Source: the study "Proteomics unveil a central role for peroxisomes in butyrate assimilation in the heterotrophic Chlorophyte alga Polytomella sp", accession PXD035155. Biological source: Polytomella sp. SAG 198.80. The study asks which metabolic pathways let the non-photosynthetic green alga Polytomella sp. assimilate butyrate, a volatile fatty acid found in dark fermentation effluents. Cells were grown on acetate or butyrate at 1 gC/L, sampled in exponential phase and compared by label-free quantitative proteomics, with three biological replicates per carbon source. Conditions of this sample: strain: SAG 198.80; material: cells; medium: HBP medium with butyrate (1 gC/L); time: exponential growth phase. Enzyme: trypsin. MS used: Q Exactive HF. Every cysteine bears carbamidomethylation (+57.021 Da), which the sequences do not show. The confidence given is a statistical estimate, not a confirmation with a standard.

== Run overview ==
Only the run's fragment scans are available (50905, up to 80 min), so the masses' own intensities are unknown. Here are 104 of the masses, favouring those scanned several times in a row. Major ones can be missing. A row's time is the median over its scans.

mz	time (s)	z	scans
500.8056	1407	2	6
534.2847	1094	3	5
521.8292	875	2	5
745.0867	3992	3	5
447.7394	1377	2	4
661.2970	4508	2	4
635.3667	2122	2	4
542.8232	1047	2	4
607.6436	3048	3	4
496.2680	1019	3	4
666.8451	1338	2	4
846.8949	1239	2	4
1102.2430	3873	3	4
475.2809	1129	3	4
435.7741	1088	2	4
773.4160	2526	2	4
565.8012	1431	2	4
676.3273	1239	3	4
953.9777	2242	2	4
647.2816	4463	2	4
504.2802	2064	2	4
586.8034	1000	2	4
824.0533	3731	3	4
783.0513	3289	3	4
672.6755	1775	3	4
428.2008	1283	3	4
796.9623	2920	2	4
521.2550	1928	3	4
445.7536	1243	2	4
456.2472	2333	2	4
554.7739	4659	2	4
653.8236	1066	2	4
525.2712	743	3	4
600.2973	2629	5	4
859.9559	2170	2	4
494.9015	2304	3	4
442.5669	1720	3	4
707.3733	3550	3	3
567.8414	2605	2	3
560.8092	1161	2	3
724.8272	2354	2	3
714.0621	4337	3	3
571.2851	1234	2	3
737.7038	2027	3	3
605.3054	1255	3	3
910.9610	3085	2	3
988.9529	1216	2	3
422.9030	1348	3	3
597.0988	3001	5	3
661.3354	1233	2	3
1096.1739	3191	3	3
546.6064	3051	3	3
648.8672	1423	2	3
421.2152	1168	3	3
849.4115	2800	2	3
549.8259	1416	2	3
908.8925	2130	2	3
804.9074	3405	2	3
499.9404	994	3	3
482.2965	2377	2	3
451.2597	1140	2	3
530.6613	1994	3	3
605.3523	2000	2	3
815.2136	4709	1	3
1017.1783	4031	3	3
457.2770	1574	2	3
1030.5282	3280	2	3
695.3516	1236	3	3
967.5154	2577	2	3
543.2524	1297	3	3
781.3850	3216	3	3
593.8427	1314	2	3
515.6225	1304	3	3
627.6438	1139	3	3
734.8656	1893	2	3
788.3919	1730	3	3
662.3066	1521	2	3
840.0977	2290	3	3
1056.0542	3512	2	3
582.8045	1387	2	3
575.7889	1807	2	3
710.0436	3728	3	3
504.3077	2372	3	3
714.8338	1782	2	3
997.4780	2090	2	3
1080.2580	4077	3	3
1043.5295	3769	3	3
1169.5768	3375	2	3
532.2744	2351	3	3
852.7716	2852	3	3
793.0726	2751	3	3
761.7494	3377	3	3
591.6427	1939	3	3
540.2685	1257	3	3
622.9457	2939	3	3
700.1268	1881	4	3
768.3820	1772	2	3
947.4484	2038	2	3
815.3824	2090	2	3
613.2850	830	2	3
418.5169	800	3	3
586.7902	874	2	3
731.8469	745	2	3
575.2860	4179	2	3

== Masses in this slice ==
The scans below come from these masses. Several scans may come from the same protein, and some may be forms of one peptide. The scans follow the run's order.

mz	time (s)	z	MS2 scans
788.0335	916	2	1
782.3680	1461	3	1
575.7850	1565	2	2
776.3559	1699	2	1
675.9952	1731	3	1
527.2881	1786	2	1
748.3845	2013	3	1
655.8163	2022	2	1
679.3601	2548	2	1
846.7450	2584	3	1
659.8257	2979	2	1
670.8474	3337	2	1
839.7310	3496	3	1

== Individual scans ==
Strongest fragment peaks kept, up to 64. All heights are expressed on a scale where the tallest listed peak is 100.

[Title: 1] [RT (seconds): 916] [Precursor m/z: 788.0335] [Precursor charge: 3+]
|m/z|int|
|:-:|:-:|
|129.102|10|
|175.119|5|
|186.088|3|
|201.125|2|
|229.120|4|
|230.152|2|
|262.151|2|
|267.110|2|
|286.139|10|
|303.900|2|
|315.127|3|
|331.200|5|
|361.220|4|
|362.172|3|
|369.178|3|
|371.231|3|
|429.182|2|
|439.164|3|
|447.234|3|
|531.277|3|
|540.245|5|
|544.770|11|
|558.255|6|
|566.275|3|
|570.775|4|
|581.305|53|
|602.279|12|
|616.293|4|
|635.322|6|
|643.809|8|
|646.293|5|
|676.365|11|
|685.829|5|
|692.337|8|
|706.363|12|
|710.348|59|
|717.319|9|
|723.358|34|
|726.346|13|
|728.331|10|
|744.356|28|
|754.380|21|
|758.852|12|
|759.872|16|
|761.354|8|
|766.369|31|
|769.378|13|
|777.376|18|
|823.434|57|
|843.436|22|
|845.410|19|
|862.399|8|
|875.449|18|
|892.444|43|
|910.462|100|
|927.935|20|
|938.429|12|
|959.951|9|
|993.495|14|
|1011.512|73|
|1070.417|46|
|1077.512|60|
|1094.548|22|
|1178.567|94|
Call: AGGEKDSVTKDDM(ox)TSLEGYVSR isolated at M+1, confident, 99%
Peak assignments: y1 (175.119), b3 (186.088), VT internal (201.125), TK internal (230.152), y2 (262.151), b4 (315.127), y3 (361.220), b6-H2O (540.245), b11++ (544.770), b6 (558.255), y10-H2O++ (570.775), y5 (581.305), b12++ (602.279), y6-H2O (692.337), y6 (710.348), b14-H2O++ (717.319), b8-H2O (726.346), b8 (744.356), y13++ (758.852), prec-CH4SO+++ (766.369), y7 (823.434), b9 (845.410), y8-H2O (892.444), y8 (910.462), y9-H2O (993.495), y9 (1011.512), y10-CH4SO (1094.548)

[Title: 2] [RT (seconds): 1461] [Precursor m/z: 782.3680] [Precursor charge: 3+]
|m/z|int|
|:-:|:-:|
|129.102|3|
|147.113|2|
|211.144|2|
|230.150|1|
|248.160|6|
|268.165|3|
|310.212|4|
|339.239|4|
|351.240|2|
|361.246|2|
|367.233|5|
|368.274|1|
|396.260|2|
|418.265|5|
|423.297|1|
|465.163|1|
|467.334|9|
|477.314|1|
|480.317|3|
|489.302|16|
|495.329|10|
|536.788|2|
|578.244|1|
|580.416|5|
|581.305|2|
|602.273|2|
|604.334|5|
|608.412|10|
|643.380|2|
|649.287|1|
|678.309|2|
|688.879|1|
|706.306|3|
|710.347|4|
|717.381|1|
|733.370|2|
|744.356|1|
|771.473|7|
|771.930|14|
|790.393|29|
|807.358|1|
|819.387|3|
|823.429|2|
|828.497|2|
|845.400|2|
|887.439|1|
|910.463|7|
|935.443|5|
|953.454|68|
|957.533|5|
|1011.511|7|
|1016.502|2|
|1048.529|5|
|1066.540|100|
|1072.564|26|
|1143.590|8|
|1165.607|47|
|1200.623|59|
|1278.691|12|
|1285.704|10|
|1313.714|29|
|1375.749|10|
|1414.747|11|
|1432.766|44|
Call: AGGEKDSVTKDDMTSLEGYVSR, probable, 90%
Peak assignments: y5 (581.305), b12++ (602.273), y6 (710.347), b8 (744.356), y7 (823.429), b9 (845.400), y8 (910.463), y9 (1011.511)

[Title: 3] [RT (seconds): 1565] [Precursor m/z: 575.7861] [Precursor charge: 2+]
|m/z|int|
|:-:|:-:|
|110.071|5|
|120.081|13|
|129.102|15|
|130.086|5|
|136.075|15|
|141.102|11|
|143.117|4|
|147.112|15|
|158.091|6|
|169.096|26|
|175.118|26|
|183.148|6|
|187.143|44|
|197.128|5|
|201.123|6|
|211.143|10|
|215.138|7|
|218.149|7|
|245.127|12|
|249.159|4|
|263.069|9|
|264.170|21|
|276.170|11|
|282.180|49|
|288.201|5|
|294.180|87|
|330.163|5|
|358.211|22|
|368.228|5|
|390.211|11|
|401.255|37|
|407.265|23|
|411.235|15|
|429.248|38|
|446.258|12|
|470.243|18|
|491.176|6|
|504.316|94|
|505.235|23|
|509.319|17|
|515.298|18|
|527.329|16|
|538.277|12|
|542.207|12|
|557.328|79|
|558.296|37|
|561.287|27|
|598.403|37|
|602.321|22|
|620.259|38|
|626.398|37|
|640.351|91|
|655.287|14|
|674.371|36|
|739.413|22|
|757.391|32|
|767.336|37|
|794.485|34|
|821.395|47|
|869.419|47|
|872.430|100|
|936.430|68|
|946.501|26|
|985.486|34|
Call: TLDM(ox)LDDLAK, confident, 99%
Peak assignments: y1-H2O (129.102), y1-NH3 (130.086), y1 (147.112), a2 (187.143), b2-H2O (197.128), y2-NH3 (201.123), b2 (215.138), y2 (218.149), b3 (330.163), y4 (446.258), y5 (561.287), y6 (674.371), y7 (821.395), b8-CH4SO (869.419), y8-CH4SO (872.430), y8 (936.430)

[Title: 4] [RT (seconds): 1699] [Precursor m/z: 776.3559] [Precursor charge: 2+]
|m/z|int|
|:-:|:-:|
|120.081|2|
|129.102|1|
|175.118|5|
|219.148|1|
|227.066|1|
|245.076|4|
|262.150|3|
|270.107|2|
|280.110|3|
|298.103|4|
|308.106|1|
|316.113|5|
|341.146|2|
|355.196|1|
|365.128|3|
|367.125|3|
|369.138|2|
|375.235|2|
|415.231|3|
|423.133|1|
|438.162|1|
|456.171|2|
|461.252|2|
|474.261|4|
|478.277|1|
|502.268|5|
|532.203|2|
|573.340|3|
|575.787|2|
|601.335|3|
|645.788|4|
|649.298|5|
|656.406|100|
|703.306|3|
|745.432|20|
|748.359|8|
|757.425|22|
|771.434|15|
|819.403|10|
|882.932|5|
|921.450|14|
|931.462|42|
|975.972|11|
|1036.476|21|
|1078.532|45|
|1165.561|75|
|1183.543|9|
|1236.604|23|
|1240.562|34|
Call: EDAASFCDPALISR, confident, 99%
Peak assignments: imm. F (120.081), y1 (175.118), b2-H2O (227.066), b2 (245.076), y2 (262.150), FC-CO internal (280.110), b3-H2O (298.103), FC internal (308.106), b3 (316.113), b4-H2O (369.138), y3 (375.235), FCD internal (423.133), b5-H2O (456.171), y6 (656.406), y7 (771.434), y8 (931.462), y9 (1078.532), y10 (1165.561), y11 (1236.604)

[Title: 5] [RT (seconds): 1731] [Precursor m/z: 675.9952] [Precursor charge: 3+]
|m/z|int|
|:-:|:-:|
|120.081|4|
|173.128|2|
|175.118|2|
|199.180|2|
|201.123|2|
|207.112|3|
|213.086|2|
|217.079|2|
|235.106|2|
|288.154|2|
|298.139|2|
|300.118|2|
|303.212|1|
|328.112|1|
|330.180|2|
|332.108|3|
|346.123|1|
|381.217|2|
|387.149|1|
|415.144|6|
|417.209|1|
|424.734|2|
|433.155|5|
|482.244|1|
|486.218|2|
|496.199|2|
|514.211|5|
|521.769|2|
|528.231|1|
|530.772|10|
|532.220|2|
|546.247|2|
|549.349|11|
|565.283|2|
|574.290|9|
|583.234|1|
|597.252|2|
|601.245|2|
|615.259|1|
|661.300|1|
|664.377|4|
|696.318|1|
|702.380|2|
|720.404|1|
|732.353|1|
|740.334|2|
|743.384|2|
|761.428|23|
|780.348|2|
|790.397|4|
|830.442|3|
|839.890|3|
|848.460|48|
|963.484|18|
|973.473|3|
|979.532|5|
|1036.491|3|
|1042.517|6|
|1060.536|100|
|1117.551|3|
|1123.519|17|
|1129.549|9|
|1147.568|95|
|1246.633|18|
Call: FSISEDTVSPDSPDFVKR, confident, 99%
Peak assignments: imm. F (120.081), SI-CO internal (173.128), y1 (175.118), SI internal (201.123), a2 (207.112), PD internal (213.086), SE internal (217.079), b2 (235.106), SIS internal (288.154), SPD internal (300.118), y2 (303.212), EDT-H2O internal (328.112), b3-H2O (330.180), SED internal (332.108), EDT internal (346.123), y6++ (381.217), SPDS internal (387.149), DSPD internal (415.144), b4-H2O (417.209), y7++ (424.734), SEDT internal (433.155), y8++ (482.244), y9-H2O++ (521.769), y9++ (530.772), b5-H2O (546.247), y4 (549.349), y10-H2O++ (565.283), y10++ (574.290), y5 (664.377), y6 (761.428), y7-H2O (830.442), y15++ (839.890), y7 (848.460), y8 (963.484), y9-H2O (1042.517), y9 (1060.536), y10-H2O (1129.549), y10 (1147.568), y11 (1246.633)

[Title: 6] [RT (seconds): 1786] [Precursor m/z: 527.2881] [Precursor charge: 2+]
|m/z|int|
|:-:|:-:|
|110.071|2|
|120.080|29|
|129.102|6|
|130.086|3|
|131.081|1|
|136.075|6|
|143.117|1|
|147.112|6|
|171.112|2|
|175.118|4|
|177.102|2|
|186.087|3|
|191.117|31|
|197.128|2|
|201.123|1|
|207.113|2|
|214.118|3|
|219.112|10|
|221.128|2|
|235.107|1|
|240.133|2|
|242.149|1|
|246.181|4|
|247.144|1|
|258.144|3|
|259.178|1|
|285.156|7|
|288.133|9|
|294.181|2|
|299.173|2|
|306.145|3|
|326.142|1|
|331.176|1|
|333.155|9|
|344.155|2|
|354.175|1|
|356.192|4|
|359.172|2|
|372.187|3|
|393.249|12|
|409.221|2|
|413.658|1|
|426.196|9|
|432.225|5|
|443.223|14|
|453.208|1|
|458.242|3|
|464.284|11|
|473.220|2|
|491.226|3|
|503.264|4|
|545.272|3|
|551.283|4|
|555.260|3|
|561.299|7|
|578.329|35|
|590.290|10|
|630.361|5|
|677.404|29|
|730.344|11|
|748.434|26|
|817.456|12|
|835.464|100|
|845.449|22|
Call: AFSAVNAFVK, confident, 99%
Peak assignments: imm. F (120.080), y1-H2O (129.102), y1-NH3 (130.086), AV-CO internal (143.117), y1 (147.112), AV internal (171.112), NA internal (186.087), a2 (191.117), FS-CO internal (207.113), VN internal (214.118), b2 (219.112), FS internal (235.107), SAV-H2O internal (240.133), y2 (246.181), FV internal (247.144), SAV internal (258.144), AVN internal (285.156), b3-H2O (288.133), b3 (306.145), NAF internal (333.155), AVNA internal (356.192), b4-H2O (359.172), SAVN internal (372.187), y3 (393.249), VNAF internal (432.225), b5-H2O (458.242), y4 (464.284), y5-NH3 (561.299), y5 (578.329), b6 (590.290), y6 (677.404), y7 (748.434), y8-H2O (817.456), y8 (835.464)

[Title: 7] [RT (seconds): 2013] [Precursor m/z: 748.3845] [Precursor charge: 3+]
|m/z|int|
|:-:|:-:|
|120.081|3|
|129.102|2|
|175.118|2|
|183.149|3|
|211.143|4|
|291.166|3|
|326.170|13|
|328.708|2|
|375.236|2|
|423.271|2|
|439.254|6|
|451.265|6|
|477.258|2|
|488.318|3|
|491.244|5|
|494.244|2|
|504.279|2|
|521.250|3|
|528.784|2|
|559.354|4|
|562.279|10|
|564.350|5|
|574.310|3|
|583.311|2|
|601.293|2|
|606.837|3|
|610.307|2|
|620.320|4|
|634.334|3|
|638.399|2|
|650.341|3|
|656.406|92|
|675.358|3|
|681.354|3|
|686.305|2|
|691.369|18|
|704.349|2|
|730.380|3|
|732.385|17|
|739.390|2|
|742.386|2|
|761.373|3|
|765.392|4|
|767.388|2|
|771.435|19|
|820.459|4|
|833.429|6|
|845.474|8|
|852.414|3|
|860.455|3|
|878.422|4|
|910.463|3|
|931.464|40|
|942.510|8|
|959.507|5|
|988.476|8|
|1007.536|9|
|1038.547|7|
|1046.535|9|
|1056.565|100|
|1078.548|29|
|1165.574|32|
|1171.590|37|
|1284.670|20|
Against scan 4, this peptide measures about 691.43 Da heavier. Recurring here: scan 4's y1, y3, y6, y7, y8 and y10.
Call: ISLHLKEDAASFCDPALISR, confident, 99%
Peak assignments: imm. F (120.081), y1 (175.118), y6++ (328.708), y3 (375.236), a4 (423.271), b4 (451.265), y4 (488.318), b9++ (504.279), y5 (559.354), b5 (564.350), b11-H2O++ (574.310), b11++ (583.311), y6-H2O (638.399), y6 (656.406), prec-H2O+++ (742.386), y7 (771.435), b16++ (878.422), y8 (931.464), y10 (1165.574)

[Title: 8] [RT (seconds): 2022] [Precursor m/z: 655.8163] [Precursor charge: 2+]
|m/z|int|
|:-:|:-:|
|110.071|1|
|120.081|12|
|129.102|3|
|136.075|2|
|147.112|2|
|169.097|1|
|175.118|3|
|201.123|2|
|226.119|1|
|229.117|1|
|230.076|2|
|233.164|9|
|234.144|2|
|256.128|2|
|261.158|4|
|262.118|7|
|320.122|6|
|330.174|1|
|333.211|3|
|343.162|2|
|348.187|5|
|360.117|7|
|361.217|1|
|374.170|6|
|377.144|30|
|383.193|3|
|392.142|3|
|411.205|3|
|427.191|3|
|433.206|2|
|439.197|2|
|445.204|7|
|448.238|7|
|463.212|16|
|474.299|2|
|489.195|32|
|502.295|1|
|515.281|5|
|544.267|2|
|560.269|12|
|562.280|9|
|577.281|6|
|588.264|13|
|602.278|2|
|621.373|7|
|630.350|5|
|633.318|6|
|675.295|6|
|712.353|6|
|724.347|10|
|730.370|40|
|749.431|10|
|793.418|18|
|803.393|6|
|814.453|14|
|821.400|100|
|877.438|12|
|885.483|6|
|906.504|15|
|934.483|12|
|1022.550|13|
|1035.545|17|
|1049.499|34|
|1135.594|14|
Call: FNDLPFEDVSK, confident, 99%
Peak assignments: imm. F (120.081), y1-H2O (129.102), y1 (147.112), DL-CO internal (201.123), DL internal (229.117), ND internal (230.076), y2 (234.144), b2 (262.118), y3 (333.211), NDL internal (343.162), b3-NH3 (360.117), PFE internal (374.170), b3 (377.144), FED internal (392.142), y7++ (411.205), y4 (448.238), PFED internal (489.195), y5 (577.281), PFEDV internal (588.264), PFEDVS internal (675.295), y6 (724.347), y7-H2O (803.393), y7 (821.400), y8 (934.483)
Apparently also in the isolation window: SSVEIYQVLDR/2 at m/z 654.84, with y1 (175.118), y4 (502.295), y5 (630.350), y6 (793.418), y7 (906.504), y8 (1035.545)

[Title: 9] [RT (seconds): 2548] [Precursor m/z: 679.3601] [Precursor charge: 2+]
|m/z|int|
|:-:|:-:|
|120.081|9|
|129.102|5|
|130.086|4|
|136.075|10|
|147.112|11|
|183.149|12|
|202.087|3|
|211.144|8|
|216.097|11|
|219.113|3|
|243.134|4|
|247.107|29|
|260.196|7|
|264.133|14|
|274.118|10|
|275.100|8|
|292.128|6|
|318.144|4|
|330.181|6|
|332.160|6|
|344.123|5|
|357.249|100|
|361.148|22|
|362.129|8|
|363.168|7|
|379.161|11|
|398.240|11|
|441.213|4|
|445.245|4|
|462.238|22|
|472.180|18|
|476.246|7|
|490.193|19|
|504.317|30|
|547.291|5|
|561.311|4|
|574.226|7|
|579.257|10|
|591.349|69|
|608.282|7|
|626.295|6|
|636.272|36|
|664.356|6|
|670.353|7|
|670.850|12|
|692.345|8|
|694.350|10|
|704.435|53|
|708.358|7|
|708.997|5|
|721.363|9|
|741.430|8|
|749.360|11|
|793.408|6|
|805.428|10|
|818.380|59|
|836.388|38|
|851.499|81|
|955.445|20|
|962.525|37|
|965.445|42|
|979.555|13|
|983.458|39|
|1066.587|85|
Call: QYSQFISFPIK, confident, 99%
Peak assignments: imm. F (120.081), y1-H2O (129.102), y1-NH3 (130.086), imm. Y (136.075), y1 (147.112), PI-CO internal (183.149), PI internal (211.144), SQ internal (216.097), y2 (260.196), a2 (264.133), b2-H2O (274.118), b2-NH3 (275.100), b2 (292.128), SFP internal (332.160), y3 (357.249), b3-H2O (361.148), b3-NH3 (362.129), SQF internal (363.168), b3 (379.161), ISFP internal (445.245), SQFI internal (476.246), b4-NH3 (490.193), y4 (504.317), y5 (591.349), b5-H2O (636.272), prec-H2O++ (670.353), prec-NH3++ (670.850), y6 (704.435), b6-H2O (749.360), b7-H2O (836.388), y7 (851.499), y8-NH3 (962.525), y8 (979.555), b8-H2O (983.458), y9 (1066.587)

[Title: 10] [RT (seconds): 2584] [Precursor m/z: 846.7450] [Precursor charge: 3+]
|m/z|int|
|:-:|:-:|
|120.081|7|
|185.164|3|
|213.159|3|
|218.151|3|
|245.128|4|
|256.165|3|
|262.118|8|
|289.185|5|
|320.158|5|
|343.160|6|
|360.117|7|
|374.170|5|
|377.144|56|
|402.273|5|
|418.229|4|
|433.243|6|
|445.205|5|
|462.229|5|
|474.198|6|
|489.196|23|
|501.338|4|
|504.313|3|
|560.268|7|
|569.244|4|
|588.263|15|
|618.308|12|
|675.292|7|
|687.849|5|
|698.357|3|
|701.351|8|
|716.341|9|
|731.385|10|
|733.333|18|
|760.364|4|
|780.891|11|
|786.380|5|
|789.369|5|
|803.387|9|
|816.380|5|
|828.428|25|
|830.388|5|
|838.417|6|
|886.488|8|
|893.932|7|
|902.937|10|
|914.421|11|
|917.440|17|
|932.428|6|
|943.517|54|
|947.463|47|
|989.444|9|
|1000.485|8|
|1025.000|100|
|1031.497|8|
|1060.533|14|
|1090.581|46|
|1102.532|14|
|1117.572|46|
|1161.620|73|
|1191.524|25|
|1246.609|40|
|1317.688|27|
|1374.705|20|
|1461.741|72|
Relative to scan 8, the neutral mass is about 1227.60 Da heavier. Shared peaks include scan 8's b2 and b3. Shifted by that mass, divided by the ion's charge: that scan's y1 to 1374.705 (y13 here), y2 to 1461.741 (y14 here), y7++ to 1025.000 (y19++ here).
Call: FNDLPFEDVSKEGITLDEAEAAK, confident, 99%
Peak assignments: imm. F (120.081), y2 (218.151), PF internal (245.128), b2 (262.118), y3 (289.185), NDL internal (343.160), b3-NH3 (360.117), PFE internal (374.170), b3 (377.144), y4 (418.229), PFED internal (489.196), PFEDV internal (588.263), y6 (618.308), PFEDVS internal (675.292), y13++ (687.849), b6-H2O (716.341), y7 (733.333), y16++ (838.417), y17-H2O++ (893.932), y17++ (902.937), y9 (947.463), y19++ (1025.000), y10 (1060.533), y11 (1117.572), y12 (1246.609), y13 (1374.705), y14 (1461.741)

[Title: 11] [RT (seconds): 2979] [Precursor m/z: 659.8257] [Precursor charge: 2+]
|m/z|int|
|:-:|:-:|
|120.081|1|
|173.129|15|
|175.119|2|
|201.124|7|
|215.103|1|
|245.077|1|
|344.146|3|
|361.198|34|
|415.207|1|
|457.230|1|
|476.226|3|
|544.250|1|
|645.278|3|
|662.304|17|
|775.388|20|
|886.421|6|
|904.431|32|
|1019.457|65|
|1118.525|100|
Call: TVVDEIWDWR, confident, 99%
Peak assignments: a2 (173.129), y1 (175.119), b2 (201.124), VD internal (215.103), DE internal (245.077), VDE internal (344.146), y2 (361.198), VDEI internal (457.230), y3 (476.226), y4-NH3 (645.278), y4 (662.304), y5 (775.388), y6-H2O (886.421), y6 (904.431), y7 (1019.457), y8 (1118.525)

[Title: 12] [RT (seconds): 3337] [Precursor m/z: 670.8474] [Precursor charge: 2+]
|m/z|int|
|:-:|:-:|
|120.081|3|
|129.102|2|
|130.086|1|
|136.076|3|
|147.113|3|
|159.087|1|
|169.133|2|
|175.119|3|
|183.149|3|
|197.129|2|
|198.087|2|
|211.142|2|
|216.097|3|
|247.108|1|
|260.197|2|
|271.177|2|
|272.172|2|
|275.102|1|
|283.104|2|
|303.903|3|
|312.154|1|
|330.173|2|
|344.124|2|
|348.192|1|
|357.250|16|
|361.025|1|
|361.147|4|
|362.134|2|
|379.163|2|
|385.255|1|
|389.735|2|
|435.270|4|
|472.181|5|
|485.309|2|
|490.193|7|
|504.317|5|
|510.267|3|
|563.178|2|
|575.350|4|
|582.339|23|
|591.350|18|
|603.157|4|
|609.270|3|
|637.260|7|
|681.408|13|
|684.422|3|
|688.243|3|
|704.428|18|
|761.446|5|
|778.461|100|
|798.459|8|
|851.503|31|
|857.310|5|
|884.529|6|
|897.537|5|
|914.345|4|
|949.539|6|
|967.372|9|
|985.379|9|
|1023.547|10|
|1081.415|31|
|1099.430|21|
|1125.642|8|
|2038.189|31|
Compared with scan 9, the neutral mass is about 17.03 Da lighter. Recurring here: that scan's y1, y2, y3, y4, y5, y6 and y7. Shifted by that mass: scan 9's b2 to 275.102, b3 to 362.134.
Call: (pyro)-QYSQFISFPIK, confident, 99%
Peak assignments: imm. F (120.081), y1-H2O (129.102), y1-NH3 (130.086), imm. Y (136.076), y1 (147.113), a2 (247.108), y2 (260.197), b2 (275.102), b3-H2O (344.124), FIS internal (348.192), y3 (357.250), b3 (362.134), YSQ internal (379.163), b4-H2O (472.181), b4 (490.193), y4 (504.317), y5 (591.350), a5 (609.270), b5 (637.260), y6 (704.428), y7 (851.503)

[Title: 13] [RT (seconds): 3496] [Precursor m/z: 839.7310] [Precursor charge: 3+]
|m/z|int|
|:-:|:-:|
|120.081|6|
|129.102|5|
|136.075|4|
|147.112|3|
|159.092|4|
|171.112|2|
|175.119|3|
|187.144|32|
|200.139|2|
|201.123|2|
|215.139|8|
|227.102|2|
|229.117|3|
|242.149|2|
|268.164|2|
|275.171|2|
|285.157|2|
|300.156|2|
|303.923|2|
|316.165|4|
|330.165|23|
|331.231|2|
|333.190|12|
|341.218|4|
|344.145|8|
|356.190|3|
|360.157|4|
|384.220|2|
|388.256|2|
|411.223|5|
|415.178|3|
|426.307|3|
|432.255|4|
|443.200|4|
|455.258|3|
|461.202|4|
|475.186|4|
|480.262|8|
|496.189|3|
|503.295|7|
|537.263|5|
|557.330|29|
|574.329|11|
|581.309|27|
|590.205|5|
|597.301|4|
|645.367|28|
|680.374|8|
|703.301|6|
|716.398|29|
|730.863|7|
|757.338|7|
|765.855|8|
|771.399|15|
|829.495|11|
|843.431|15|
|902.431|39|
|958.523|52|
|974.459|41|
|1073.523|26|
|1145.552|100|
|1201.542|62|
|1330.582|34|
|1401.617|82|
Compared with scan 3, the neutral mass is about 1366.61 Da heavier. Shared peaks include that scan's b2, b3 and y1.
Call: TLDMLDDLAKAEGGEDYVTFWK, confident, 99%
Peak assignments: imm. F (120.081), y1-H2O (129.102), imm. Y (136.075), y1 (147.112), imm. W (159.092), a2 (187.144), b2 (215.139), DLA internal (300.156), y2-NH3 (316.165), b3 (330.165), y2 (333.190), LDD internal (344.145), LDM internal (360.157), DDLA internal (415.178), b4-H2O (443.200), b4 (461.202), DMLD internal (475.186), y3 (480.262), y4 (581.309), y5 (680.374), y6 (843.431), y10 (1201.542), y11 (1330.582), y12 (1401.617)
Apparently also in the isolation window: VAAAAAGEGEKEDFLVELAAAAASVR/3 at m/z 839.44, with b2 (171.112), y1 (175.119), b3 (242.149), b5 (384.220), y4 (432.255), b6 (455.258), y5 (503.295), y6 (574.329), y7 (645.367), y8 (716.398), y10 (958.523)

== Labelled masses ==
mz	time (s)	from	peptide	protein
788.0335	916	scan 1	AGGEKDSVTKDDM(ox)TSLEGYVSR isolated at M+1	Heat shock protein 90 (A0A7S0YTP6)
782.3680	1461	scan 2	AGGEKDSVTKDDMTSLEGYVSR	Heat shock protein 90 (A0A7S0YTP6)
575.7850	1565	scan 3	TLDM(ox)LDDLAK	Heat shock protein 90 (A0A7S0YTP6)
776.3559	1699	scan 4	EDAASFCDPALISR	Heat shock protein 90 (A0A7S0YTP6)
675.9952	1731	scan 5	FSISEDTVSPDSPDFVKR	Heat shock protein 90 (A0A7S0YTP6)
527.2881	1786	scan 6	AFSAVNAFVK	Heat shock protein 90 (A0A7S0YTP6)
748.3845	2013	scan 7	ISLHLKEDAASFCDPALISR	Heat shock protein 90 (A0A7S0YTP6)
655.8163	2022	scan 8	FNDLPFEDVSK	Heat shock protein 90 (A0A7S0YTP6)
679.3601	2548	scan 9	QYSQFISFPIK	Heat shock protein 90 (A0A7S0YTP6)
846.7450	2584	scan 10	FNDLPFEDVSKEGITLDEAEAAK	Heat shock protein 90 (A0A7S0YTP6)
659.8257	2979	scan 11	TVVDEIWDWR	Heat shock protein 90 (A0A7S0YTP6)
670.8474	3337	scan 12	(pyro)-QYSQFISFPIK	Heat shock protein 90 (A0A7S0YTP6)
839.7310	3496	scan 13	TLDMLDDLAKAEGGEDYVTFWK	Heat shock protein 90 (A0A7S0YTP6)

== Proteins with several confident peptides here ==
- Scans 1, 2, 3, 4, 5, 6, 7, 8, 9, 10, 11, 12 and 13: 11 peptides of Heat shock protein 90 (PPAR00522_LOCUS21961, A0A7S0YTP6, Polytomella parva). These scans cover residues 70-87, 91-110, 114-124, 168-177, 309-330, 371-392, 445-467 and 474-483 of its 613 residues.